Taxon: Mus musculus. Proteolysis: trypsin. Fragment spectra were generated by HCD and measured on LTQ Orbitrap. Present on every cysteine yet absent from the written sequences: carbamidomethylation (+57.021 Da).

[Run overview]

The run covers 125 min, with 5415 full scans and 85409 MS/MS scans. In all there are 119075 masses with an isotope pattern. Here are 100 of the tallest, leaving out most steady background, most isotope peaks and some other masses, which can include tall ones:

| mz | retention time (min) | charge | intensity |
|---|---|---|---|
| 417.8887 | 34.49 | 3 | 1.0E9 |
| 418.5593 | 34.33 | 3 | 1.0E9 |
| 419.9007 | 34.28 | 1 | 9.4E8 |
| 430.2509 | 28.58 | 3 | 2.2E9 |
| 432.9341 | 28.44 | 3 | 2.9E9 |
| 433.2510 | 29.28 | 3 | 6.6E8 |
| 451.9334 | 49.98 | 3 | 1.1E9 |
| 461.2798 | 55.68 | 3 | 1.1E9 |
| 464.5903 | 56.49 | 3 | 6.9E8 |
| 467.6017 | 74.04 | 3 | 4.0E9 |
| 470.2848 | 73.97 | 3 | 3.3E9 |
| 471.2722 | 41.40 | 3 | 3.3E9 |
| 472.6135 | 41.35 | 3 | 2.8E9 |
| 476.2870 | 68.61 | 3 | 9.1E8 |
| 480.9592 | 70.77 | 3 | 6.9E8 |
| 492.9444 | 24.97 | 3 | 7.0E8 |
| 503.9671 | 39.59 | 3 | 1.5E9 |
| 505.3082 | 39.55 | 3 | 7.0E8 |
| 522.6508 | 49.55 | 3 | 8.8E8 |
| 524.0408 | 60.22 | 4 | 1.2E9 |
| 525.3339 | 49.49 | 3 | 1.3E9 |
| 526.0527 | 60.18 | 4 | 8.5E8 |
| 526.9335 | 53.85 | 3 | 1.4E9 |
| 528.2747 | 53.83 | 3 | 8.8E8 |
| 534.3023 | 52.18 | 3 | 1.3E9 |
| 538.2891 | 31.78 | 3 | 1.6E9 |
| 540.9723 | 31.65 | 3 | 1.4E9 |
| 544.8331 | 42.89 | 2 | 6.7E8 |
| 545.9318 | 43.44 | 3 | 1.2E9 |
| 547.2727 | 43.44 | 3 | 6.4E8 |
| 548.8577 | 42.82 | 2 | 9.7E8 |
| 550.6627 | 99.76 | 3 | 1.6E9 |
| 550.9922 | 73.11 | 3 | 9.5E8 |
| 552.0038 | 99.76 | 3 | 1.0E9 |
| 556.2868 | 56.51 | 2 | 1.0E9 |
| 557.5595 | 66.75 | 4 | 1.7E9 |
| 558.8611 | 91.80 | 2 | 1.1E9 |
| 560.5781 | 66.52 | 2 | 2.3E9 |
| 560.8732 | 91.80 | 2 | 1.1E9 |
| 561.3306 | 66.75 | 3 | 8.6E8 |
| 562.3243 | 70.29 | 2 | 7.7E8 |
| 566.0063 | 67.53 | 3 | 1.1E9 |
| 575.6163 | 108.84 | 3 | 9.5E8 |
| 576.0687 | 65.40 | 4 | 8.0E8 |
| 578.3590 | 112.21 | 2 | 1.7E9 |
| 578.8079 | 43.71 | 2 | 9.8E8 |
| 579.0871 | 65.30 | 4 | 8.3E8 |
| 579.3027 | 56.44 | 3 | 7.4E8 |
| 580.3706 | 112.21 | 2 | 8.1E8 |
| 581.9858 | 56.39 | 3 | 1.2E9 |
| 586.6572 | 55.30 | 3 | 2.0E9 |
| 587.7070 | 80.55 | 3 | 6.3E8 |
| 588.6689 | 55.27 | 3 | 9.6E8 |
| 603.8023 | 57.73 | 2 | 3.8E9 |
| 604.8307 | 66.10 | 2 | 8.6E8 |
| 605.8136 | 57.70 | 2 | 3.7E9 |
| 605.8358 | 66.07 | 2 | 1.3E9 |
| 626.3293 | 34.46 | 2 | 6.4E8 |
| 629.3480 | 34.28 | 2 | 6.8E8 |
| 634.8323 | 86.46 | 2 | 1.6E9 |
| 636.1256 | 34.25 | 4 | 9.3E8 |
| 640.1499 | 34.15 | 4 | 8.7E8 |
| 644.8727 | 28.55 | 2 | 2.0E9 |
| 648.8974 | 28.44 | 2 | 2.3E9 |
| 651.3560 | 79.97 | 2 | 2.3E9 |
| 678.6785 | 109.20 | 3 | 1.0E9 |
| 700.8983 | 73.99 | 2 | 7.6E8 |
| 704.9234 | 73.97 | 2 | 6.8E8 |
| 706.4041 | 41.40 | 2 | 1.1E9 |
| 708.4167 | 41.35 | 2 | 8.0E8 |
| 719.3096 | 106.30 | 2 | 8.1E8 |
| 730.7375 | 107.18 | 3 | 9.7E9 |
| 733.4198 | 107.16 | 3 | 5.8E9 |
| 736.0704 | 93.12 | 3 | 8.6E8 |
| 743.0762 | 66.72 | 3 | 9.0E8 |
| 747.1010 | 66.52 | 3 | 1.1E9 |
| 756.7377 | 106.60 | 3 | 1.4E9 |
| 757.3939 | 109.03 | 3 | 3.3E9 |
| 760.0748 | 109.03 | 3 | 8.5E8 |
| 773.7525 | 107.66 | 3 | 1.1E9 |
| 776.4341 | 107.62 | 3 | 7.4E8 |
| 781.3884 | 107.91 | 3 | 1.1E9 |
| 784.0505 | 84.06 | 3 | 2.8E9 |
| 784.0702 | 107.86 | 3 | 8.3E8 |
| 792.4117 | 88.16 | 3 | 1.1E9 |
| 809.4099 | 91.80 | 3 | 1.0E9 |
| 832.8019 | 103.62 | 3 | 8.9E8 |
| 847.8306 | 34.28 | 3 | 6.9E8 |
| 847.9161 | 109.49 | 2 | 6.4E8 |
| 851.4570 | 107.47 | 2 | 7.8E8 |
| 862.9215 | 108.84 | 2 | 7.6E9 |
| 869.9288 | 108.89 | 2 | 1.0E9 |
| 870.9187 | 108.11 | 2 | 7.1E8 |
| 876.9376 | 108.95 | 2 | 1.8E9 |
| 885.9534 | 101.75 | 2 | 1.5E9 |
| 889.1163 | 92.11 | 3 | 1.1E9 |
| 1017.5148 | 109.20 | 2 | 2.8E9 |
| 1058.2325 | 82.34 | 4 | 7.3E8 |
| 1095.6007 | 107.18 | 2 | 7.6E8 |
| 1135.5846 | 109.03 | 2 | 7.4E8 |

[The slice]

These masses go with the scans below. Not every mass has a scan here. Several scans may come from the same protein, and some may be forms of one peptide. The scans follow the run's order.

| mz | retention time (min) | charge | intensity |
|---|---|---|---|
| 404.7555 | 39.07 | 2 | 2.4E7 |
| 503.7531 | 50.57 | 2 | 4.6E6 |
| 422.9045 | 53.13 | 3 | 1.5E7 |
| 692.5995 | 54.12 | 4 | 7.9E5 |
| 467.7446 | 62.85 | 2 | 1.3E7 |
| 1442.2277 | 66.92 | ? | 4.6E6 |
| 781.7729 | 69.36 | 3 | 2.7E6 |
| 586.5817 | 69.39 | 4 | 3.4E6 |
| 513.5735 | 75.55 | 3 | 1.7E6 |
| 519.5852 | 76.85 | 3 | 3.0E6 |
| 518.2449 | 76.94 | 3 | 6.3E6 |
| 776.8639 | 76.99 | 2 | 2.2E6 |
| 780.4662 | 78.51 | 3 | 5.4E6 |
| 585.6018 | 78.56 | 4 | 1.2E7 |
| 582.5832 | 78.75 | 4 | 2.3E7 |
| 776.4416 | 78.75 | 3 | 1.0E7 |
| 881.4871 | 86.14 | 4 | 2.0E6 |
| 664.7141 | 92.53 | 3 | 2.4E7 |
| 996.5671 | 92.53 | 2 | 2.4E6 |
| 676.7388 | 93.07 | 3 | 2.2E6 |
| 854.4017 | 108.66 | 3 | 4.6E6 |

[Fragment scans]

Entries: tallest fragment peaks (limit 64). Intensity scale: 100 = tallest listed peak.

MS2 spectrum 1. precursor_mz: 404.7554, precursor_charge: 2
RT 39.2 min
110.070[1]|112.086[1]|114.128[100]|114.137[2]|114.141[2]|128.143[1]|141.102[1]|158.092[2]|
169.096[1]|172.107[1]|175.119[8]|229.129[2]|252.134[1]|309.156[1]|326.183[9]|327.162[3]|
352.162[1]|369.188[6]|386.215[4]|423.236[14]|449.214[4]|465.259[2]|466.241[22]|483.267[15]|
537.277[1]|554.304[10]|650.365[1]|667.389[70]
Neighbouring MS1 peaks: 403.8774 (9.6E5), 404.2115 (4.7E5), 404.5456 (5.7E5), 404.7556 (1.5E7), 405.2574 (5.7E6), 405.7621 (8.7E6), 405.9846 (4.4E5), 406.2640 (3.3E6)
Peptide: (+28.03)-ILAPPGGR
Match probability: 0.90
Source protein: Dihydropyrimidinase-related protein 5 (Dpysl5, Q9EQF6)
Peak labels:
* 175.119 = y1
* 386.215 = y4
* 483.267 = y5
* 554.304 = y6
* 667.389 = y7
* 158.092 = y1-NH3
* 369.188 = y4-NH3
* 466.241 = y5-NH3
* 537.277 = y6-NH3
* 650.365 = y7-NH3
* 114.128 = a1
* 141.102 = internal AP-CO
* 169.096 = internal AP
* 252.134 = internal PPG
* 309.156 = internal PPGG
* 112.086 = imm(R-NH3)

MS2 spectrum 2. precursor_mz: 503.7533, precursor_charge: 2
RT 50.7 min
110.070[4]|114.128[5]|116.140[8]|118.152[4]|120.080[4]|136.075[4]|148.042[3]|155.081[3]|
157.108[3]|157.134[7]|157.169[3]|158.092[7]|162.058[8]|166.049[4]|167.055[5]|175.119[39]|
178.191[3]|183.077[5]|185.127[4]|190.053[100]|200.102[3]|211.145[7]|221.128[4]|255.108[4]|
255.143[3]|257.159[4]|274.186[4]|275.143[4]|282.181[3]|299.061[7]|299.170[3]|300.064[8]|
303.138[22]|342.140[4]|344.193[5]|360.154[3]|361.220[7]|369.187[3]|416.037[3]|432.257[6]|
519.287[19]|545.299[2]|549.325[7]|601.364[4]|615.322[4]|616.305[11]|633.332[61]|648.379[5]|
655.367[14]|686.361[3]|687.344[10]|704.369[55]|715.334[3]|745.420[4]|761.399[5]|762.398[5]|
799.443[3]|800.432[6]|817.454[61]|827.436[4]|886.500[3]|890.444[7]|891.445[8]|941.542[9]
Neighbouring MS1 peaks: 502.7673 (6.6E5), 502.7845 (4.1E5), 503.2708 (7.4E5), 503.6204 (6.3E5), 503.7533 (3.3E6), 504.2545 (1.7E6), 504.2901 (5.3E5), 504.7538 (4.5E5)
Peptide: (+42.01)-M(+15.99)LANSASVR
Match probability: 0.99
Source protein: Dihydropyrimidinase-related protein 5 (Dpysl5, Q9EQF6)
Peak labels:
* 175.119 = y1
* 274.186 = y2
* 361.220 = y3
* 432.257 = y4
* 519.287 = y5
* 633.332 = y6
* 704.369 = y7
* 817.454 = y8
* 190.053 = b1
* 303.138 = b2
* 157.108 = y1-H2O
* 158.092 = y1-NH3
* 257.159 = y2-NH3
* 344.193 = y3-NH3
* 615.322 = y6-H2O
* 616.305 = y6-NH3
* 686.361 = y7-H2O
* 687.344 = y7-NH3
* 799.443 = y8-H2O
* 800.432 = y8-NH3
* 162.058 = a1
* 275.143 = a2
* 157.134 = internal LA-CO
* 185.127 = internal LA
* 299.170 = internal LAN
* 360.154 = internal NSAS

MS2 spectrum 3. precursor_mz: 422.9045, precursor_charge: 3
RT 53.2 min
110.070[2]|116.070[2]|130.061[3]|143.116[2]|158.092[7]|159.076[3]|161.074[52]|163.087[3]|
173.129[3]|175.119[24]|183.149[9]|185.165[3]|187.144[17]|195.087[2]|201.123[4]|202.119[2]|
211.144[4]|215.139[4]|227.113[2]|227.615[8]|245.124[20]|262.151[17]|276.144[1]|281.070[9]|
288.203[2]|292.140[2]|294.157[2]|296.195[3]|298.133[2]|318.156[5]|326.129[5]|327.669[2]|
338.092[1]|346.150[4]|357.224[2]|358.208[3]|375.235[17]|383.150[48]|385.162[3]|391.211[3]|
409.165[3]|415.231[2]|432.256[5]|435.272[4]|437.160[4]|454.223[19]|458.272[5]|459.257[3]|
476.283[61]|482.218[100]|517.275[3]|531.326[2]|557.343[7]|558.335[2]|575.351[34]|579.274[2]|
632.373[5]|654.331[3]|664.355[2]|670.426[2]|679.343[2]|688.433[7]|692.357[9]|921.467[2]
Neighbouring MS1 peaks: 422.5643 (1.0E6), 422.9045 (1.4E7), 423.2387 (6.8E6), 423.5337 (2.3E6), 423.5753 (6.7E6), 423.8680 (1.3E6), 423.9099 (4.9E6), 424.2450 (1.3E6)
Peptide: (+28.03)-CHGVPLVTISR
Match probability: 0.90
Source protein: Dihydropyrimidinase-related protein 5 (Dpysl5, Q9EQF6) (or a close relative)
Peak labels:
* 175.119 = y1
* 262.151 = y2
* 375.235 = y3
* 476.283 = y4
* 575.351 = y5
* 688.433 = y6
* 326.129 = b2
* 383.150 = b3
* 482.218 = b4
* 579.274 = b5
* 692.357 = b6
* 158.092 = y1-NH3
* 245.124 = y2-NH3
* 357.224 = y3-H2O
* 358.208 = y3-NH3
* 458.272 = y4-H2O
* 459.257 = y4-NH3
* 557.343 = y5-H2O
* 670.426 = y6-H2O
* 161.074 = a1
* 298.133 = a2
* 454.223 = a4
* 173.129 = internal VT-CO
* 183.149 = internal PL-CO
* 187.144 = internal TI-CO
* 195.087 = internal HG
* 201.123 = internal VT
* 211.144 = internal PL
* 215.139 = internal TI
* 294.157 = internal HGV
* 391.211 = internal HGVP
* 110.070 = imm(H)

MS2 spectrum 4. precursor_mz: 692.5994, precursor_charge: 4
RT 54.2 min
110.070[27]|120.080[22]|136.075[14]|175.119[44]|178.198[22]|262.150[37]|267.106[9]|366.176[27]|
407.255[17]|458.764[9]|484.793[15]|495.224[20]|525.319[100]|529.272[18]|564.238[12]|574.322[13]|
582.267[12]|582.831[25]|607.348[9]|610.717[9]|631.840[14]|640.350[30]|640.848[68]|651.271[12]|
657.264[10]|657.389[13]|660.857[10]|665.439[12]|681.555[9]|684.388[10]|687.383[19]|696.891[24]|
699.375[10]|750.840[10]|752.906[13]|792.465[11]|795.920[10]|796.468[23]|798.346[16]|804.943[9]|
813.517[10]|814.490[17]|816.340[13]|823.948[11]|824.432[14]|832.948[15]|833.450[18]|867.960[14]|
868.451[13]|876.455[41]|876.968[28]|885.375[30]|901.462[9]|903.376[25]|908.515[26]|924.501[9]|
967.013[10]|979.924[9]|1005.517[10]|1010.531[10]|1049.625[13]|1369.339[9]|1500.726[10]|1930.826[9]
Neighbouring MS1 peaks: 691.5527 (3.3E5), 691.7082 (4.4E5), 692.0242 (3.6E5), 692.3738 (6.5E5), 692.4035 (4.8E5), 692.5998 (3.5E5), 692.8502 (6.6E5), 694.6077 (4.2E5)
Peptide: DLHESSFSLSGSQIDDHVPK(+28.03)RASAR
Match probability: 0.80
Source protein: Dihydropyrimidinase-related protein 5 (Dpysl5, Q9EQF6), if the peptide is right
Peak labels:
* 175.119 = y1
* 813.517 = y7
* 407.255 = y7²⁺
* 1049.625 = y9
* 525.319 = y9²⁺
* 582.831 = y10²⁺
* 640.350 = y11²⁺
* 696.891 = y12²⁺
* 832.948 = y15²⁺
* 876.455 = y16²⁺
* 366.176 = b3
* 495.224 = b4
* 816.340 = b7
* 903.376 = b8
* 796.468 = y7-NH3
* 574.322 = y10-NH3²⁺
* 631.840 = y11-NH3²⁺
* 795.920 = y14-NH3²⁺
* 823.948 = y15-H2O²⁺
* 824.432 = y15-NH3²⁺
* 867.960 = y16-NH3²⁺
* 924.501 = y17-NH3²⁺
* 564.238 = b5-H2O
* 651.271 = b6-H2O
* 798.346 = b7-H2O
* 885.375 = b8-H2O
* 267.106 = internal HE
* 110.070 = imm(H)
* 120.080 = imm(F)
* 833.450 = y15²⁺ M+1

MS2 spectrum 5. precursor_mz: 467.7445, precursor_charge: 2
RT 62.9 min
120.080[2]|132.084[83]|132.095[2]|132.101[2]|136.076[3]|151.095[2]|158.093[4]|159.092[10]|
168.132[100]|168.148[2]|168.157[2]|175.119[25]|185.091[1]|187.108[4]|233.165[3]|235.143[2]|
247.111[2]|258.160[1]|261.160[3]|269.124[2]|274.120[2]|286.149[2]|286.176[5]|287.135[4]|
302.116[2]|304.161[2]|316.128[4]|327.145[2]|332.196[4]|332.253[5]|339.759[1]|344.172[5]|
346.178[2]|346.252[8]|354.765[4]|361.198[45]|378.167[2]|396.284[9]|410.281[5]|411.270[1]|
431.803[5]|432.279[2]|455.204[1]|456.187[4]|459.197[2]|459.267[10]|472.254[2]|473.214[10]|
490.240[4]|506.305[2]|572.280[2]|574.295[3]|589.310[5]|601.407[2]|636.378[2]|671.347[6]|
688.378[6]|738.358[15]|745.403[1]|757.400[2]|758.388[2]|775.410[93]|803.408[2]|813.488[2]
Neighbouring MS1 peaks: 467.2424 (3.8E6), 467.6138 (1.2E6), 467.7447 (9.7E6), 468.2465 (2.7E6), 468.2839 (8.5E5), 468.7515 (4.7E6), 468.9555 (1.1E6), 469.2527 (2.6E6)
Peptide: (+28.03)-MSVVWER
Match probability: 0.90
Source protein: Dihydropyrimidinase-related protein 5 (Dpysl5, Q9EQF6)
Peak labels:
* 175.119 = y1
* 304.161 = y2
* 490.240 = y3
* 589.310 = y4
* 688.378 = y5
* 775.410 = y6
* 247.111 = b2
* 346.178 = b3
* 158.093 = y1-NH3
* 286.149 = y2-H2O
* 287.135 = y2-NH3
* 473.214 = y3-NH3
* 572.280 = y4-NH3
* 671.347 = y5-NH3
* 757.400 = y6-H2O
* 758.388 = y6-NH3
* 132.084 = a1
* 187.108 = internal SV
* 286.176 = internal SVV
* 316.128 = internal WE
* 472.254 = internal SVVW
* 159.092 = imm(W)

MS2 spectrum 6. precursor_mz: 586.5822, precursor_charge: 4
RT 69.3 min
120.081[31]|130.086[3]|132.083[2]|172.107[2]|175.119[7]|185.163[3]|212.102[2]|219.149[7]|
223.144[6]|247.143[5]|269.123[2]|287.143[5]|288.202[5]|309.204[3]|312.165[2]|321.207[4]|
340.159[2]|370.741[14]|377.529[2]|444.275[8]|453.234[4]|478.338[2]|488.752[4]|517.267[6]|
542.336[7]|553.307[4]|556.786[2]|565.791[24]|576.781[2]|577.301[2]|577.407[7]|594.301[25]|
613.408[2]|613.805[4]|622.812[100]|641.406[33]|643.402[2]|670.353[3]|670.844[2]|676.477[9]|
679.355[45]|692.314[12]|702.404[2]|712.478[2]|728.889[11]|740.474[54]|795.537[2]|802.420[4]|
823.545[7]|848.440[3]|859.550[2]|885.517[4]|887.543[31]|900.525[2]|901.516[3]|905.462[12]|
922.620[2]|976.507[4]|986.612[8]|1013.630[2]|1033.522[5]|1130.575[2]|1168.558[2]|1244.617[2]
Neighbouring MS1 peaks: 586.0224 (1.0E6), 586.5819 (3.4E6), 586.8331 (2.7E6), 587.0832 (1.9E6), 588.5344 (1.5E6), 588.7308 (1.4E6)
Peptide: (+28.03)-M(+15.99)K(+28.03)PLVVFVLGGPGAGK(+28.03)GTQCAR
Match probability: 0.90
Source protein: UMP-CMP kinase (Cmpk1, Q9DBP5)
Peak labels:
* 175.119 = y1
* 692.314 = y6
* 848.440 = y7
* 905.462 = y8
* 453.234 = y8²⁺
* 976.507 = y9
* 488.752 = y9²⁺
* 1033.522 = y10
* 517.267 = y10²⁺
* 1130.575 = y11
* 565.791 = y11²⁺
* 377.529 = y11³⁺
* 594.301 = y12²⁺
* 1244.617 = y13
* 622.812 = y13²⁺
* 679.355 = y14²⁺
* 728.889 = y15²⁺
* 802.420 = y16²⁺
* 542.336 = b4
* 641.406 = b5
* 321.207 = b5²⁺
* 740.474 = b6
* 370.741 = b6²⁺
* 887.543 = b7
* 444.275 = b7²⁺
* 986.612 = b8
* 556.786 = y11-H2O²⁺
* 613.805 = y13-H2O²⁺
* 670.353 = y14-H2O²⁺
* 670.844 = y14-NH3²⁺
* 478.338 = b4-CH4SO
* 577.407 = b5-CH4SO
* 676.477 = b6-CH4SO
* 823.545 = b7-CH4SO
* 613.408 = a5
* 712.478 = a6
* 859.550 = a7
* 212.102 = internal GGP
* 219.149 = internal VF-CO
* 247.143 = internal VF
* 269.123 = internal GGPG
* 120.081 = imm(F)

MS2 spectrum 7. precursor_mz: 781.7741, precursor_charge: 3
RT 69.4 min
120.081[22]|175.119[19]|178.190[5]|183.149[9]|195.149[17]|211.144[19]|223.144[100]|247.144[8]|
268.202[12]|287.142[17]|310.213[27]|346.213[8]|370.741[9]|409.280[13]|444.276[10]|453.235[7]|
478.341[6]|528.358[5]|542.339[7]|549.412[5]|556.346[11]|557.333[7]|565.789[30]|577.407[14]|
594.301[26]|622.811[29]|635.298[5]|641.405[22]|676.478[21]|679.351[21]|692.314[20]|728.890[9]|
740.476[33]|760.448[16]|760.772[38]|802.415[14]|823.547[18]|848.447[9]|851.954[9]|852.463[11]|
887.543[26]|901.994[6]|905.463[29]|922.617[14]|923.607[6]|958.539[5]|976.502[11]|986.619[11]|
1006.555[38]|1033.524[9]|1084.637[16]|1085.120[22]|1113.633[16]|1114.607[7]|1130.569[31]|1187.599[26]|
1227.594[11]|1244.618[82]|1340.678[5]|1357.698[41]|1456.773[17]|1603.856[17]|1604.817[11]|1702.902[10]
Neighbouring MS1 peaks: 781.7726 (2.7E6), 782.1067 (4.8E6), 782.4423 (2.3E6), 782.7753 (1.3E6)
The same neutral mass as scan 6, at another charge and at about the same time. The peaks in common include that scan's y11, y11²⁺, y12²⁺, y13, y13²⁺, y14²⁺, y15²⁺ and y16²⁺.
Peptide: (+28.03)-M(+15.99)K(+28.03)PLVVFVLGGPGAGK(+28.03)GTQCAR
Match probability: 0.90
Source protein: UMP-CMP kinase (Cmpk1, Q9DBP5)
Peak labels:
* 175.119 = y1
* 635.298 = y5
* 692.314 = y6
* 848.447 = y7
* 905.463 = y8
* 453.235 = y8²⁺
* 976.502 = y9
* 1033.524 = y10
* 1130.569 = y11
* 565.789 = y11²⁺
* 1187.599 = y12
* 594.301 = y12²⁺
* 1244.618 = y13
* 622.811 = y13²⁺
* 1357.698 = y14
* 679.351 = y14²⁺
* 1456.773 = y15
* 728.890 = y15²⁺
* 1603.856 = y16
* 802.415 = y16²⁺
* 1702.902 = y17
* 851.954 = y17²⁺
* 1006.555 = y20²⁺
* 1084.637 = y21²⁺
* 542.339 = b4
* 641.405 = b5
* 740.476 = b6
* 370.741 = b6²⁺
* 887.543 = b7
* 444.276 = b7²⁺
* 986.619 = b8
* 1227.594 = y13-NH3
* 1340.678 = y14-NH3
* 268.202 = b2-CH4SO
* 478.341 = b4-CH4SO
* 577.407 = b5-CH4SO
* 676.478 = b6-CH4SO
* 823.547 = b7-CH4SO
* 922.617 = b8-CH4SO
* 183.149 = internal PL-CO
* 211.144 = internal PL
* 247.144 = internal VF
* 310.213 = internal PLV
* 346.213 = internal VVF
* 409.280 = internal PLVV
* 556.346 = internal PLVVF
* 120.081 = imm(F)
* 852.463 = y17²⁺ M+1

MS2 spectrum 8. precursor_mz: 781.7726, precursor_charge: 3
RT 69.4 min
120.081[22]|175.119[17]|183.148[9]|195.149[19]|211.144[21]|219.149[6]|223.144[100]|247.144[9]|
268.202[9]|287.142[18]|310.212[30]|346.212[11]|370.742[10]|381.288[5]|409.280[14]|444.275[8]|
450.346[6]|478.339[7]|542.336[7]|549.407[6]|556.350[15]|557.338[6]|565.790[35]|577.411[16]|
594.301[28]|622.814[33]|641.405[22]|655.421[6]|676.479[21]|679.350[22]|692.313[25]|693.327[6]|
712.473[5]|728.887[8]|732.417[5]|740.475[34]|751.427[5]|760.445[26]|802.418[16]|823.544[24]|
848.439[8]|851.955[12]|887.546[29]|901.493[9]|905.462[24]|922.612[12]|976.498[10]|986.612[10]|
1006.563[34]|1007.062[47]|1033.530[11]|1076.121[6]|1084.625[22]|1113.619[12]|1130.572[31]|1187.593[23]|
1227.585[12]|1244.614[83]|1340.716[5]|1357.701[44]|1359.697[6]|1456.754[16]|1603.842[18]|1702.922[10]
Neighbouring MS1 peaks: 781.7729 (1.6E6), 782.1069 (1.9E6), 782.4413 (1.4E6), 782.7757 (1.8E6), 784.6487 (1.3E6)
The same neutral mass as scan 6, at another charge and at about the same time. Shared peaks include that scan's y11, y11²⁺, y12²⁺, y13, y13²⁺, y14²⁺, y15²⁺ and y16²⁺.
Peptide: (+28.03)-M(+15.99)K(+28.03)PLVVFVLGGPGAGK(+28.03)GTQCAR
Match probability: 0.90
Source protein: UMP-CMP kinase (Cmpk1, Q9DBP5)
Peak labels:
* 175.119 = y1
* 692.313 = y6
* 848.439 = y7
* 905.462 = y8
* 976.498 = y9
* 1033.530 = y10
* 1130.572 = y11
* 565.790 = y11²⁺
* 1187.593 = y12
* 594.301 = y12²⁺
* 1244.614 = y13
* 622.814 = y13²⁺
* 1357.701 = y14
* 679.350 = y14²⁺
* 1456.754 = y15
* 728.887 = y15²⁺
* 1603.842 = y16
* 802.418 = y16²⁺
* 851.955 = y17²⁺
* 901.493 = y18²⁺
* 1006.563 = y20²⁺
* 1084.625 = y21²⁺
* 542.336 = b4
* 641.405 = b5
* 740.475 = b6
* 370.742 = b6²⁺
* 887.546 = b7
* 444.275 = b7²⁺
* 986.612 = b8
* 1227.585 = y13-NH3
* 268.202 = b2-CH4SO
* 478.339 = b4-CH4SO
* 577.411 = b5-CH4SO
* 676.479 = b6-CH4SO
* 823.544 = b7-CH4SO
* 922.612 = b8-CH4SO
* 712.473 = a6
* 183.148 = internal PL-CO
* 211.144 = internal PL
* 219.149 = internal VF-CO
* 247.144 = internal VF
* 310.212 = internal PLV
* 346.212 = internal VVF
* 409.280 = internal PLVV
* 556.350 = internal PLVVF
* 655.421 = internal PLVVFV
* 120.081 = imm(F)
* 1007.062 = y20²⁺ M+1

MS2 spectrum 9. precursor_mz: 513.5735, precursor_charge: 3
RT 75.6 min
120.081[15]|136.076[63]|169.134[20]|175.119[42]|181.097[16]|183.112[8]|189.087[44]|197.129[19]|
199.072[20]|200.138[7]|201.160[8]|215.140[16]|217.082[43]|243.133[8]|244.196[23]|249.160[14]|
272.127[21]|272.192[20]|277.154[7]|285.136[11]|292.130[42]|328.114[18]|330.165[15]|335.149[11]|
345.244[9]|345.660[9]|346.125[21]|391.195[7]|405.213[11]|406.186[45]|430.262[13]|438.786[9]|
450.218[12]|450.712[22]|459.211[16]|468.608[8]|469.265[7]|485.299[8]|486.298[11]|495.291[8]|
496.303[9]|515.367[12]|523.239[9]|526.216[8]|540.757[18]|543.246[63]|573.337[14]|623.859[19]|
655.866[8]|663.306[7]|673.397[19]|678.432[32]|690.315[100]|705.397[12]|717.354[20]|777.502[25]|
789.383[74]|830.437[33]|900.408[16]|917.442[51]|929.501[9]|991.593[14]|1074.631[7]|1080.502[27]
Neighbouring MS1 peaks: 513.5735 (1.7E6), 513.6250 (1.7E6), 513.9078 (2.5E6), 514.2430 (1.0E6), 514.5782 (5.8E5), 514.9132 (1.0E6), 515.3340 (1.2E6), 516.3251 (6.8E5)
Peptide: no peptide assigned

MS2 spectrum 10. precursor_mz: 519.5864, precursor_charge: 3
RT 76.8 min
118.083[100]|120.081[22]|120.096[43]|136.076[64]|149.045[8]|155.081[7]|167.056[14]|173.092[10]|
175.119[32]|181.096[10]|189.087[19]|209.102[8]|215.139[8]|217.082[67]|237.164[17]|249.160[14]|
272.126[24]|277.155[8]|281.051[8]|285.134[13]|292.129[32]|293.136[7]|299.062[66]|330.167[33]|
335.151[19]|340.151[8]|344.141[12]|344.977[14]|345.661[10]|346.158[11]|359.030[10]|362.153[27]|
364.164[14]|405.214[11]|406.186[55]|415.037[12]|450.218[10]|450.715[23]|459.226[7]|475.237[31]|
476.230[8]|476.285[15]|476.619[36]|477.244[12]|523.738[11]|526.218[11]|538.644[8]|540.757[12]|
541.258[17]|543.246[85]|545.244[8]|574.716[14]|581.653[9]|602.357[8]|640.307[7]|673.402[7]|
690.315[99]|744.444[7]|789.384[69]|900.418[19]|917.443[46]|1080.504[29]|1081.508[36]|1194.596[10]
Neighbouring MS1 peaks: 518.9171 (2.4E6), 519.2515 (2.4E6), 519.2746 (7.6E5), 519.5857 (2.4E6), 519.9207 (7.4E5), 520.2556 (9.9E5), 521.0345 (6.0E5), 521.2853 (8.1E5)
Peptide: (+32.06)-DSELYQVFHACR
Match probability: 0.90
Source protein: Dihydropyrimidinase-related protein 5 (Dpysl5, Q9EQF6)
Peak labels:
* 175.119 = y1
* 335.151 = y2
* 406.186 = y3
* 543.246 = y4
* 272.126 = y4²⁺
* 690.315 = y5
* 345.661 = y5²⁺
* 789.384 = y6
* 917.443 = y7
* 459.226 = y7²⁺
* 1080.504 = y8
* 540.757 = y8²⁺
* 364.164 = b3
* 477.244 = b4
* 640.307 = b5
* 526.218 = y4-NH3
* 900.418 = y7-NH3
* 450.715 = y7-NH3²⁺
* 346.158 = b3-H2O
* 120.096 = a1
* 189.087 = internal SE-CO
* 209.102 = internal HA
* 217.082 = internal SE
* 249.160 = internal LY-CO
* 277.155 = internal LY
* 285.134 = internal FH
* 292.129 = internal YQ
* 330.167 = internal SEL
* 405.214 = internal LYQ
* 120.081 = imm(F)
* 136.076 = imm(Y)
* 1081.508 = y8 M+1

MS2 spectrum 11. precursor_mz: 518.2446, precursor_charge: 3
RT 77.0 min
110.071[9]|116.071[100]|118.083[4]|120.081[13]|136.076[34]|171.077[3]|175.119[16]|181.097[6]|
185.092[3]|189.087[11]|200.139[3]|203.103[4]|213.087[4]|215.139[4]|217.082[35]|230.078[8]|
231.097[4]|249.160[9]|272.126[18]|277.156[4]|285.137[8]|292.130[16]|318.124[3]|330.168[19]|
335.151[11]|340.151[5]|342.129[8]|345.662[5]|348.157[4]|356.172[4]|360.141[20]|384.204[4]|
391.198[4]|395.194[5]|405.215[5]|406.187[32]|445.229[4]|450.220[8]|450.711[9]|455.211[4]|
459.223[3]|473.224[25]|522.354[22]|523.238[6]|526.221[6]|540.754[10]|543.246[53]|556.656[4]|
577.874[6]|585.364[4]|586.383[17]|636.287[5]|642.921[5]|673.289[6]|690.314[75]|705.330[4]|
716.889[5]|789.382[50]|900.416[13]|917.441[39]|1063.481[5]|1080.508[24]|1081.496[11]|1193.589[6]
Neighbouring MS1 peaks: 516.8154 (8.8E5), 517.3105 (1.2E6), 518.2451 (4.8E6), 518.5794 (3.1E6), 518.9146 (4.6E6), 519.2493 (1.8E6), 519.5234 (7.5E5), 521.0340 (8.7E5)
Relative to scan 10, this peptide measures about 4.03 Da lighter. Recurring here: that scan's y4²⁺, y5, y5²⁺, y6, y7, y7²⁺, y8 and y8²⁺. Moved by the same mass: that scan's b3 to 360.141, b4 to 473.224, b5 to 636.287.
Peptide: (+28.03)-DSELYQVFHACR
Match probability: 0.90
Source protein: Dihydropyrimidinase-related protein 5 (Dpysl5, Q9EQF6)
Peak labels:
* 175.119 = y1
* 335.151 = y2
* 406.187 = y3
* 543.246 = y4
* 272.126 = y4²⁺
* 690.314 = y5
* 345.662 = y5²⁺
* 789.382 = y6
* 395.194 = y6²⁺
* 917.441 = y7
* 459.223 = y7²⁺
* 1080.508 = y8
* 540.754 = y8²⁺
* 1193.589 = y9
* 705.330 = y11²⁺
* 231.097 = b2
* 360.141 = b3
* 473.224 = b4
* 636.287 = b5
* 318.124 = y2-NH3
* 526.221 = y4-NH3
* 673.289 = y5-NH3
* 900.416 = y7-NH3
* 450.711 = y7-NH3²⁺
* 1063.481 = y8-NH3
* 213.087 = b2-H2O
* 342.129 = b3-H2O
* 455.211 = b4-H2O
* 116.071 = a1
* 203.103 = a2
* 445.229 = a4
* 189.087 = internal SE-CO
* 217.082 = internal SE
* 249.160 = internal LY-CO
* 277.156 = internal LY
* 285.137 = internal FH
* 292.130 = internal YQ
* 330.168 = internal SEL
* 356.172 = internal FHA
* 384.204 = internal VFH
* 391.198 = internal YQV
* 405.215 = internal LYQ
* 110.071 = imm(H)
* 120.081 = imm(F)
* 136.076 = imm(Y)

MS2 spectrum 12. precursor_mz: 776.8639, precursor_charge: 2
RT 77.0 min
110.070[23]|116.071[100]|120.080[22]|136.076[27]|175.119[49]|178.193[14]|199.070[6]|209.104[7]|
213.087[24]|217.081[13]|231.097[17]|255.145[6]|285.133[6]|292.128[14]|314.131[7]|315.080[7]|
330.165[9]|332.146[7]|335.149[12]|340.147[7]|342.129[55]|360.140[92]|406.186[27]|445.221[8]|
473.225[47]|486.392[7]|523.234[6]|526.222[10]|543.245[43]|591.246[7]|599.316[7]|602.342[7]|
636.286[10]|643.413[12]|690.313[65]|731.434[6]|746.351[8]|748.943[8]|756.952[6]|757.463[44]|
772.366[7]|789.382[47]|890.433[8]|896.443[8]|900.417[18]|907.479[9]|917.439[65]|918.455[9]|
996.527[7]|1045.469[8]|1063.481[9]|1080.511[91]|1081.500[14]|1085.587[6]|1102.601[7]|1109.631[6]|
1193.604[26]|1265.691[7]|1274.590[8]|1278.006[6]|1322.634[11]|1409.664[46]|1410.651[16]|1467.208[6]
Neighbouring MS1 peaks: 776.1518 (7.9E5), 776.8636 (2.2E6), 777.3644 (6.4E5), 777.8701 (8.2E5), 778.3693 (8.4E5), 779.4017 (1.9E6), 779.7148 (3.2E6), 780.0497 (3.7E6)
The same neutral mass as scan 11, in a different charge state and at about the same time. Recurring here: that scan's y1, y2, y3, y4, y5, y6, y7 and y8.
Peptide: (+28.03)-DSELYQVFHACR
Match probability: 0.90
Source protein: Dihydropyrimidinase-related protein 5 (Dpysl5, Q9EQF6)
Peak labels:
* 175.119 = y1
* 335.149 = y2
* 406.186 = y3
* 543.245 = y4
* 690.313 = y5
* 789.382 = y6
* 917.439 = y7
* 1080.511 = y8
* 1322.634 = y10
* 1409.664 = y11
* 231.097 = b2
* 360.140 = b3
* 473.225 = b4
* 636.286 = b5
* 526.222 = y4-NH3
* 900.417 = y7-NH3
* 1063.481 = y8-NH3
* 213.087 = b2-H2O
* 342.129 = b3-H2O
* 116.071 = a1
* 332.146 = a3
* 199.070 = internal SE-H2O
* 209.104 = internal HA
* 217.081 = internal SE
* 285.133 = internal FH
* 292.128 = internal YQ
* 330.165 = internal SEL
* 110.070 = imm(H)
* 120.080 = imm(F)
* 136.076 = imm(Y)

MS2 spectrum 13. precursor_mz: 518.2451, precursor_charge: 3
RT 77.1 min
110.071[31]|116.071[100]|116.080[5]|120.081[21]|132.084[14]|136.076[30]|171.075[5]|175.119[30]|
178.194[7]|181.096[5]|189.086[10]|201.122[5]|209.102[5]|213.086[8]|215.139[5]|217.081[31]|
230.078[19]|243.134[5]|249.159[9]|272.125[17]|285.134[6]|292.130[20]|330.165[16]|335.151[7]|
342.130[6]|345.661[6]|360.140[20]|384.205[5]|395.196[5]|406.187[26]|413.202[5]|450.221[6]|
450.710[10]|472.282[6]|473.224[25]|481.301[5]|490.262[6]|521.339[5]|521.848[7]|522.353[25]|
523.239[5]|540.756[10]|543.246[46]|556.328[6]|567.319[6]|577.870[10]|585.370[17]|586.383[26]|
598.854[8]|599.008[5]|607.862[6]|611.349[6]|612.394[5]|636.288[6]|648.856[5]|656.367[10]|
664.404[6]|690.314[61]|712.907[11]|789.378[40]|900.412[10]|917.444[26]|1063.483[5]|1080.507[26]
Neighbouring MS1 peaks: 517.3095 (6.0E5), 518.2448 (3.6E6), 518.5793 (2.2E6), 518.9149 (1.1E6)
Peptide: not identified

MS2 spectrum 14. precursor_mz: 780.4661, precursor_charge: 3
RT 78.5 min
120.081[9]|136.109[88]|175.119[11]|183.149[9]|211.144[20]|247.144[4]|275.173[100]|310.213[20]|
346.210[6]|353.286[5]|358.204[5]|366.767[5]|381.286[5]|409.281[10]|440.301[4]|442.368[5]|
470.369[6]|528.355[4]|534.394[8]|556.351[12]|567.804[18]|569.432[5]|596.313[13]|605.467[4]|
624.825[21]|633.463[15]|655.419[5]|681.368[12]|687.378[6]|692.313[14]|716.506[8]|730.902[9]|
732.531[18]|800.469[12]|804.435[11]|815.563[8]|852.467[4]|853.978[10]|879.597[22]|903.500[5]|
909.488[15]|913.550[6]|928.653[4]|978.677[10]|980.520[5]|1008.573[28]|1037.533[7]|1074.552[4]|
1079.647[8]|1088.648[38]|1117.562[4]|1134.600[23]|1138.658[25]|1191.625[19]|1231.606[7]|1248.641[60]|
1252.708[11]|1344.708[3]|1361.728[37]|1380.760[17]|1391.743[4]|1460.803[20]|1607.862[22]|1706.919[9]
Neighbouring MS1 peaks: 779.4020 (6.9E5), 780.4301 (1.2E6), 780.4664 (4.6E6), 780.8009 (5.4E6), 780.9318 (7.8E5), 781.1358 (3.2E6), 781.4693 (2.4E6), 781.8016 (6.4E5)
Peptide: (+32.06)-MK(+32.06)PLVVFVLGGPGAGK(+32.06)GTQCAR
Match probability: 0.90
Source protein: UMP-CMP kinase (Cmpk1, Q9DBP5)
Peak labels:
* 175.119 = y1
* 692.313 = y6
* 852.467 = y7
* 909.488 = y8
* 980.520 = y9
* 1134.600 = y11
* 567.804 = y11²⁺
* 1191.625 = y12
* 596.313 = y12²⁺
* 1248.641 = y13
* 624.825 = y13²⁺
* 1361.728 = y14
* 681.368 = y14²⁺
* 1460.803 = y15
* 730.902 = y15²⁺
* 1607.862 = y16
* 804.435 = y16²⁺
* 1706.919 = y17
* 853.978 = y17²⁺
* 903.500 = y18²⁺
* 1008.573 = y20²⁺
* 1088.648 = y21²⁺
* 534.394 = b4
* 633.463 = b5
* 732.531 = b6
* 366.767 = b6²⁺
* 879.597 = b7
* 440.301 = b7²⁺
* 978.677 = b8
* 1231.606 = y13-NH3
* 1344.708 = y14-NH3
* 1079.647 = y21-H2O²⁺
* 136.109 = a1
* 605.467 = a5
* 183.149 = internal PL-CO
* 211.144 = internal PL
* 247.144 = internal VF
* 310.213 = internal PLV
* 346.210 = internal VVF
* 409.281 = internal PLVV
* 556.351 = internal PLVVF
* 655.419 = internal PLVVFV
* 120.081 = imm(F)

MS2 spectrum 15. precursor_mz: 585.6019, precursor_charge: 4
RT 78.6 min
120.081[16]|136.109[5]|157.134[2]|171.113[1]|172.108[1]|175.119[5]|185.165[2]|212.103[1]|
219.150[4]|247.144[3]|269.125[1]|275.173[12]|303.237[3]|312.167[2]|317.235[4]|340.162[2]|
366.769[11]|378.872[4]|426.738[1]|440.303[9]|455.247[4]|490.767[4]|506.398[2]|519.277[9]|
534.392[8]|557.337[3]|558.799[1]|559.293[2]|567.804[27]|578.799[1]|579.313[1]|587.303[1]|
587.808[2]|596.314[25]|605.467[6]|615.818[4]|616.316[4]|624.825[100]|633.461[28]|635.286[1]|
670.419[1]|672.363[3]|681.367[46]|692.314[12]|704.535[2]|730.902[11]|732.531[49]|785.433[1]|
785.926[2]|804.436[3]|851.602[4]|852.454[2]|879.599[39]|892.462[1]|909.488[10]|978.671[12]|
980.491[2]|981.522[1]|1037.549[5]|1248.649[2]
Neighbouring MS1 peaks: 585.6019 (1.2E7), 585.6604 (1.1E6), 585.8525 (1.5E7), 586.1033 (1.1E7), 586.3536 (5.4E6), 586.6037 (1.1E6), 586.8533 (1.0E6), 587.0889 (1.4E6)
The same neutral mass as scan 14, in a different charge state and at about the same time. Recurring here: scan 14's y8, y11²⁺, y12²⁺, y13, y13²⁺, y14²⁺, y15²⁺ and y16²⁺.
Peptide: (+32.06)-MK(+32.06)PLVVFVLGGPGAGK(+32.06)GTQCAR
Match probability: 0.90
Source protein: UMP-CMP kinase (Cmpk1, Q9DBP5)
Peak labels:
* 175.119 = y1
* 692.314 = y6
* 426.738 = y7²⁺
* 909.488 = y8
* 455.247 = y8²⁺
* 490.767 = y9²⁺
* 1037.549 = y10
* 519.277 = y10²⁺
* 567.804 = y11²⁺
* 378.872 = y11³⁺
* 596.314 = y12²⁺
* 1248.649 = y13
* 624.825 = y13²⁺
* 681.367 = y14²⁺
* 730.902 = y15²⁺
* 804.436 = y16²⁺
* 534.392 = b4
* 633.461 = b5
* 317.235 = b5²⁺
* 732.531 = b6
* 366.769 = b6²⁺
* 879.599 = b7
* 440.303 = b7²⁺
* 978.671 = b8
* 892.462 = y8-NH3
* 558.799 = y11-H2O²⁺
* 559.293 = y11-NH3²⁺
* 587.303 = y12-H2O²⁺
* 615.818 = y13-H2O²⁺
* 616.316 = y13-NH3²⁺
* 672.363 = y14-H2O²⁺
* 136.109 = a1
* 506.398 = a4
* 605.467 = a5
* 704.535 = a6
* 851.602 = a7
* 171.113 = internal LG
* 212.103 = internal GGP
* 219.150 = internal VF-CO
* 247.144 = internal VF
* 269.125 = internal GGPG
* 120.081 = imm(F)
* 587.808 = y12-H2O²⁺ M+1

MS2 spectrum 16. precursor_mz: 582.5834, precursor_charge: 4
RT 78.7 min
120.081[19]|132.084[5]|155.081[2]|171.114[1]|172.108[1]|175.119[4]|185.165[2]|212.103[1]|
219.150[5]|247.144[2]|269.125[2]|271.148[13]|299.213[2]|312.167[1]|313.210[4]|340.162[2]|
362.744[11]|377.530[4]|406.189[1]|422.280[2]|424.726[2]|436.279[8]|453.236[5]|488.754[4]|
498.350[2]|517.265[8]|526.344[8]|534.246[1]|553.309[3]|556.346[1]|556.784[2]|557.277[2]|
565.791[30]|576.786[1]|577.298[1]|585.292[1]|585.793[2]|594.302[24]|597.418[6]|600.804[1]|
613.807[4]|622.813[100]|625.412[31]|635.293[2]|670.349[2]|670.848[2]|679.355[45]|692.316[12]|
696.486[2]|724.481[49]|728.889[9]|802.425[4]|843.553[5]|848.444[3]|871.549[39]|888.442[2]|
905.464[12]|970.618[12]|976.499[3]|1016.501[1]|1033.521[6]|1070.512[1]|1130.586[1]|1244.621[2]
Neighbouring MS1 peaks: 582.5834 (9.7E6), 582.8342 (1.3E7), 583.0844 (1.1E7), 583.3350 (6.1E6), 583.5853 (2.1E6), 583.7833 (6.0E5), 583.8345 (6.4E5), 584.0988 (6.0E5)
Relative to scan 8, the neutral mass is about 15.99 Da lighter. The peaks in common include scan 8's y11, y11²⁺, y12²⁺, y13, y13²⁺, y14²⁺, y15²⁺ and y16²⁺. Shifted by that mass, divided by the ion's charge: scan 8's b4 to 526.344, b5 to 625.412, b6 to 724.481, b6²⁺ to 362.744, b7 to 871.549.
Peptide: (+28.03)-MK(+28.03)PLVVFVLGGPGAGK(+28.03)GTQCAR
Match probability: 0.90
Source protein: UMP-CMP kinase (Cmpk1, Q9DBP5)
Peak labels:
* 175.119 = y1
* 406.189 = y3
* 534.246 = y4
* 635.293 = y5
* 692.316 = y6
* 848.444 = y7
* 424.726 = y7²⁺
* 905.464 = y8
* 453.236 = y8²⁺
* 976.499 = y9
* 488.754 = y9²⁺
* 1033.521 = y10
* 517.265 = y10²⁺
* 1130.586 = y11
* 565.791 = y11²⁺
* 377.530 = y11³⁺
* 594.302 = y12²⁺
* 1244.621 = y13
* 622.813 = y13²⁺
* 679.355 = y14²⁺
* 728.889 = y15²⁺
* 802.425 = y16²⁺
* 526.344 = b4
* 625.412 = b5
* 313.210 = b5²⁺
* 724.481 = b6
* 362.744 = b6²⁺
* 871.549 = b7
* 436.279 = b7²⁺
* 970.618 = b8
* 888.442 = y8-NH3
* 1016.501 = y10-NH3
* 556.784 = y11-H2O²⁺
* 557.277 = y11-NH3²⁺
* 585.292 = y12-H2O²⁺
* 585.793 = y12-NH3²⁺
* 613.807 = y13-H2O²⁺
* 670.349 = y14-H2O²⁺
* 670.848 = y14-NH3²⁺
* 132.084 = a1
* 498.350 = a4
* 597.418 = a5
* 696.486 = a6
* 843.553 = a7
* 155.081 = internal GP
* 171.114 = internal LG
* 212.103 = internal GGP
* 219.150 = internal VF-CO
* 247.144 = internal VF
* 269.125 = internal GGPG
* 556.346 = internal PLVVF
* 120.081 = imm(F)

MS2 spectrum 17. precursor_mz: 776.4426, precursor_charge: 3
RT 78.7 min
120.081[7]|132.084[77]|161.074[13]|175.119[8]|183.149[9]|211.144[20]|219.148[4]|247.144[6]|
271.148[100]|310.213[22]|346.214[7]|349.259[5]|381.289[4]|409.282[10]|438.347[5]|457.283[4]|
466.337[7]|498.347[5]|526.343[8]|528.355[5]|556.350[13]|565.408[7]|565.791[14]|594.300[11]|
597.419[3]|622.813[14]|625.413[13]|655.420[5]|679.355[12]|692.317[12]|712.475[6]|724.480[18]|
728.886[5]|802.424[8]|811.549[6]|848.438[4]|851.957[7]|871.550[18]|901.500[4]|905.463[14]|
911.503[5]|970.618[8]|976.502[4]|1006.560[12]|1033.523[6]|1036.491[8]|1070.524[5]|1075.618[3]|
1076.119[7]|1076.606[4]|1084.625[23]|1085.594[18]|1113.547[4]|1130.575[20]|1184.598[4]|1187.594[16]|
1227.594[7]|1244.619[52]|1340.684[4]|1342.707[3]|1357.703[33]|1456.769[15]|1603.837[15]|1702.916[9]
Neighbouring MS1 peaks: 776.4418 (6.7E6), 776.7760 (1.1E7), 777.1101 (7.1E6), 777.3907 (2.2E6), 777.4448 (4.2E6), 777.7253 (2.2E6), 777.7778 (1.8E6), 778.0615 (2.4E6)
Same neutral mass as scan 16, in a different charge state and at about the same time. Recurring here: scan 16's y11, y11²⁺, y12²⁺, y13, y13²⁺, y14²⁺, y15²⁺ and y16²⁺.
Peptide: (+28.03)-MK(+28.03)PLVVFVLGGPGAGK(+28.03)GTQCAR
Match probability: 0.90
Source protein: UMP-CMP kinase (Cmpk1, Q9DBP5)
Peak labels:
* 175.119 = y1
* 692.317 = y6
* 848.438 = y7
* 905.463 = y8
* 976.502 = y9
* 1033.523 = y10
* 1130.575 = y11
* 565.791 = y11²⁺
* 1187.594 = y12
* 594.300 = y12²⁺
* 1244.619 = y13
* 622.813 = y13²⁺
* 1357.703 = y14
* 679.355 = y14²⁺
* 1456.769 = y15
* 728.886 = y15²⁺
* 1603.837 = y16
* 802.424 = y16²⁺
* 1702.916 = y17
* 851.957 = y17²⁺
* 901.500 = y18²⁺
* 1006.560 = y20²⁺
* 1084.625 = y21²⁺
* 526.343 = b4
* 625.413 = b5
* 724.480 = b6
* 871.550 = b7
* 970.618 = b8
* 1113.547 = y11-NH3
* 1227.594 = y13-NH3
* 1340.684 = y14-NH3
* 1075.618 = y21-H2O²⁺
* 1076.119 = y21-NH3²⁺
* 132.084 = a1
* 498.347 = a4
* 597.419 = a5
* 183.149 = internal PL-CO
* 211.144 = internal PL
* 219.148 = internal VF-CO
* 247.144 = internal VF
* 310.213 = internal PLV
* 346.214 = internal VVF
* 409.282 = internal PLVV
* 466.337 = internal K(+28.03)PLV
* 556.350 = internal PLVVF
* 655.420 = internal PLVVFV
* 120.081 = imm(F)

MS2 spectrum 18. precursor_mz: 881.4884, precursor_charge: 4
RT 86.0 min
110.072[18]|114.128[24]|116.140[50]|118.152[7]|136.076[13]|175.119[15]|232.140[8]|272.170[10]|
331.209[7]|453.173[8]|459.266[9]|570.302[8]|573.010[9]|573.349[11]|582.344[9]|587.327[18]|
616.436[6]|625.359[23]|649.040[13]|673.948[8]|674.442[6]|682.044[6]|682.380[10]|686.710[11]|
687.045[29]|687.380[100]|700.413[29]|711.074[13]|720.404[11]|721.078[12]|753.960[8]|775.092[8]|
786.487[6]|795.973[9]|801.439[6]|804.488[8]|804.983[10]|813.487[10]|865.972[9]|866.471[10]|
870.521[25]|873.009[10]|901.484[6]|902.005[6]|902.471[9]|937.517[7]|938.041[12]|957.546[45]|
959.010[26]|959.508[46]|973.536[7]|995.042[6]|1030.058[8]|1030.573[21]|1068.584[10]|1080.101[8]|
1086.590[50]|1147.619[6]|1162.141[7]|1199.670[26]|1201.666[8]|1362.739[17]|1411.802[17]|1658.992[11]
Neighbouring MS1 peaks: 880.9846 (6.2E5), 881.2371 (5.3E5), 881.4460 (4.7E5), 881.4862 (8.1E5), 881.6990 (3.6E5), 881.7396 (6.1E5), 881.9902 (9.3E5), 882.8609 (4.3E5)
Peptide: (+32.06)-ILIK(+32.06)GGK(+32.06)VVNDDCTHEADVYIESGIIQQVGR
Match probability: 0.40
Source protein: Dihydropyrimidinase-related protein 5 (Dpysl5, Q9EQF6), if the peptide is right
Peak labels:
* 175.119 = y1
* 232.140 = y2
* 331.209 = y3
* 459.266 = y4
* 587.327 = y5
* 700.413 = y6
* 813.487 = y7
* 870.521 = y8
* 957.546 = y9
* 1086.590 = y10
* 1199.670 = y11
* 1362.739 = y12
* 721.078 = b19³⁺
* 570.302 = y5-NH3
* 1068.584 = y10-H2O
* 118.152 = a1
* 453.173 = internal HEAD
* 110.072 = imm(H)
* 136.076 = imm(Y)

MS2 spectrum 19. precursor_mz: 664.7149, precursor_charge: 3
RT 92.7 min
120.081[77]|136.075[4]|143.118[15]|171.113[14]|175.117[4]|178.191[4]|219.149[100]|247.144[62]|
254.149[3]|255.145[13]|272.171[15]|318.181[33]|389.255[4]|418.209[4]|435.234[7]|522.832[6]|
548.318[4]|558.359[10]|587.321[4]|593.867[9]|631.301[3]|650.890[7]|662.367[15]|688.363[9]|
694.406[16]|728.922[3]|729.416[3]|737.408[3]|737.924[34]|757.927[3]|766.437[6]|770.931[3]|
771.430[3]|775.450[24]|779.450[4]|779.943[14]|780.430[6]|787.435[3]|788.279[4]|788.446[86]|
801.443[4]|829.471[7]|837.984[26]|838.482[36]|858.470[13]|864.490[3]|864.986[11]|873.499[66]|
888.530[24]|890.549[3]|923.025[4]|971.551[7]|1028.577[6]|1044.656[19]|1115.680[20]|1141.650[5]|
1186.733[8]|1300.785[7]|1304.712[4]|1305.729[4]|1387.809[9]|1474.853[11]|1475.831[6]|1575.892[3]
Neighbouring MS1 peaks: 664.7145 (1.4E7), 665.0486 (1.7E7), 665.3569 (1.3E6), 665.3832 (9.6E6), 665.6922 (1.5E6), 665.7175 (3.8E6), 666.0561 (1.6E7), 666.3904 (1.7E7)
Peptide: FVAVTSSNAAK(+28.03)ILNLYPR
Match probability: 0.90
Source protein: Dihydropyrimidinase-related protein 5 (Dpysl5, Q9EQF6)
Peak labels:
* 175.117 = y1
* 272.171 = y2
* 435.234 = y3
* 548.318 = y4
* 662.367 = y5
* 775.450 = y6
* 888.530 = y7
* 1044.656 = y8
* 522.832 = y8²⁺
* 1115.680 = y9
* 558.359 = y9²⁺
* 1186.733 = y10
* 593.867 = y10²⁺
* 1300.785 = y11
* 650.890 = y11²⁺
* 1387.809 = y12
* 694.406 = y12²⁺
* 1474.853 = y13
* 737.924 = y13²⁺
* 1575.892 = y14
* 788.446 = y14²⁺
* 837.984 = y15²⁺
* 873.499 = y16²⁺
* 923.025 = y17²⁺
* 247.144 = b2
* 318.181 = b3
* 779.450 = b15²⁺
* 255.145 = y2-NH3
* 418.209 = y3-NH3
* 728.922 = y13-H2O²⁺
* 729.416 = y13-NH3²⁺
* 779.943 = y14-NH3²⁺
* 829.471 = y15-NH3²⁺
* 864.490 = y16-H2O²⁺
* 864.986 = y16-NH3²⁺
* 587.321 = b6-H2O
* 770.931 = b15-NH3²⁺
* 219.149 = a2
* 143.118 = internal VA-CO
* 171.113 = internal VA
* 120.081 = imm(F)
* 136.075 = imm(Y)
* 771.430 = b15-NH3²⁺ M+1
* 838.482 = y15²⁺ M+1

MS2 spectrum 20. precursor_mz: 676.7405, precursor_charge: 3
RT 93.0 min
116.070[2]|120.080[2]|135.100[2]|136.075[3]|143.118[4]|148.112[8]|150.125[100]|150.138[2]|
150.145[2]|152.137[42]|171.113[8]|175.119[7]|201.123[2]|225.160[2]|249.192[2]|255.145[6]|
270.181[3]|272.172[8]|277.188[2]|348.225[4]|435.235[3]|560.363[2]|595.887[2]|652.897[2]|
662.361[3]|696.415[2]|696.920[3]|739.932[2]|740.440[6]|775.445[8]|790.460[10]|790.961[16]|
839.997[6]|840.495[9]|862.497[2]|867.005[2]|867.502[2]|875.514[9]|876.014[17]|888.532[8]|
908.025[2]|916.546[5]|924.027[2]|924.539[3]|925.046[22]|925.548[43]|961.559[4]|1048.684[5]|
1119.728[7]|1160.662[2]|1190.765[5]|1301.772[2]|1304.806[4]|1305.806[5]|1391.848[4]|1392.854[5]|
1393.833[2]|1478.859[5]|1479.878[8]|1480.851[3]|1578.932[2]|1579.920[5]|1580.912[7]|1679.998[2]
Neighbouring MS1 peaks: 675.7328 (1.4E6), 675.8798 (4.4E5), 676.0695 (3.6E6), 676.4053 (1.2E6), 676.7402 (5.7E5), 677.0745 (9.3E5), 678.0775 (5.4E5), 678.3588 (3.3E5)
Relative to scan 19, the neutral mass is about 36.08 Da heavier. Recurring here: that scan's y1, y2, y3, y5, y6 and y7.
Peptide: (+32.06)-FVAVTSSNAAK(+32.06)ILNLYPR
Match probability: 0.90
Source protein: Dihydropyrimidinase-related protein 5 (Dpysl5, Q9EQF6)
Peak labels:
* 175.119 = y1
* 272.172 = y2
* 435.235 = y3
* 662.361 = y5
* 775.445 = y6
* 888.532 = y7
* 1048.684 = y8
* 1119.728 = y9
* 560.363 = y9²⁺
* 1190.765 = y10
* 595.887 = y10²⁺
* 1304.806 = y11
* 652.897 = y11²⁺
* 1391.848 = y12
* 696.415 = y12²⁺
* 1478.859 = y13
* 739.932 = y13²⁺
* 1579.920 = y14
* 790.460 = y14²⁺
* 839.997 = y15²⁺
* 875.514 = y16²⁺
* 925.046 = y17²⁺
* 255.145 = y2-NH3
* 867.005 = y16-NH3²⁺
* 916.546 = y17-NH3²⁺
* 152.137 = a1
* 270.181 = internal VAV
* 120.080 = imm(F)
* 136.075 = imm(Y)
* 696.920 = y12²⁺ M+1
* 790.961 = y14²⁺ M+1
* 840.495 = y15²⁺ M+1
* 867.502 = y16-NH3²⁺ M+1
* 876.014 = y16²⁺ M+1
* 925.548 = y17²⁺ M+1
* 1305.806 = y11 M+1
* 1392.854 = y12 M+1
* 1580.912 = y14 M+1

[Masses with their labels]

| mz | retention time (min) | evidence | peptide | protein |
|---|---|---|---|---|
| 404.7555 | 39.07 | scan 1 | (+28.03)-ILAPPGGR | Dpysl5 |
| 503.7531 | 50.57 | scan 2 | (+42.01)-M(+15.99)LANSASVR | Dpysl5 |
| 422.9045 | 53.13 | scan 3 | (+28.03)-CHGVPLVTISR | Dpysl5 (or a close relative) |
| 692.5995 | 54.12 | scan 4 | DLHESSFSLSGSQIDDHVPK(+28.03)RASAR (uncertain) | Dpysl5, if the peptide is right |
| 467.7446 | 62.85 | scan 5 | (+28.03)-MSVVWER | Dpysl5 |
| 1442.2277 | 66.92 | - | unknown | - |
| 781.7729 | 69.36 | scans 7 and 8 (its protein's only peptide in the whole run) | (+28.03)-M(+15.99)K(+28.03)PLVVFVLGGPGAGK(+28.03)GTQCAR | Cmpk1 (rests on one peptide) |
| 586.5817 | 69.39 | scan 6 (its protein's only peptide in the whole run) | (+28.03)-M(+15.99)K(+28.03)PLVVFVLGGPGAGK(+28.03)GTQCAR | Cmpk1 (rests on one peptide) |
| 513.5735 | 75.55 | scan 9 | unknown | - |
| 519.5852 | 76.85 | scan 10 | (+32.06)-DSELYQVFHACR | Dpysl5 |
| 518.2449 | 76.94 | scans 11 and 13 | (+28.03)-DSELYQVFHACR | Dpysl5 |
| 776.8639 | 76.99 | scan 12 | (+28.03)-DSELYQVFHACR | Dpysl5 |
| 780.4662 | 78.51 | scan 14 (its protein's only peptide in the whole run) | (+32.06)-MK(+32.06)PLVVFVLGGPGAGK(+32.06)GTQCAR | Cmpk1 (rests on one peptide) |
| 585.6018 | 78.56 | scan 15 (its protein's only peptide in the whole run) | (+32.06)-MK(+32.06)PLVVFVLGGPGAGK(+32.06)GTQCAR | Cmpk1 (rests on one peptide) |
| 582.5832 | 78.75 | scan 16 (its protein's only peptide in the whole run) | (+28.03)-MK(+28.03)PLVVFVLGGPGAGK(+28.03)GTQCAR | Cmpk1 (rests on one peptide) |
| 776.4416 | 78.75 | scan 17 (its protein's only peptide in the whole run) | (+28.03)-MK(+28.03)PLVVFVLGGPGAGK(+28.03)GTQCAR | Cmpk1 (rests on one peptide) |
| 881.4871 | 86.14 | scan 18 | (+32.06)-ILIK(+32.06)GGK(+32.06)VVNDDCTHEADVYIESGIIQQVGR (only a guess) | Dpysl5, if the peptide is right |
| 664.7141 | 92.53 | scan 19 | FVAVTSSNAAK(+28.03)ILNLYPR | Dpysl5 |
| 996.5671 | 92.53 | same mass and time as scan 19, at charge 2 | FVAVTSSNAAK(+28.03)ILNLYPR | Dpysl5 |
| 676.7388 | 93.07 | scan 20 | (+32.06)-FVAVTSSNAAK(+32.06)ILNLYPR | Dpysl5 |
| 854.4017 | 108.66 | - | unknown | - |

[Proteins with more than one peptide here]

- Scans 1, 2, 3, 5, 10, 11, 12, 19 and 20: 6 peptides of Dihydropyrimidinase-related protein 5 (Dpysl5, Q9EQF6). These scans cover residues 1-9, 171-182, 355-361, 373-390, 432-442 and 552-559 of its 564 residues. 1 of the peptides could also come from a close relative. Scans 4 and 18 may belong here too.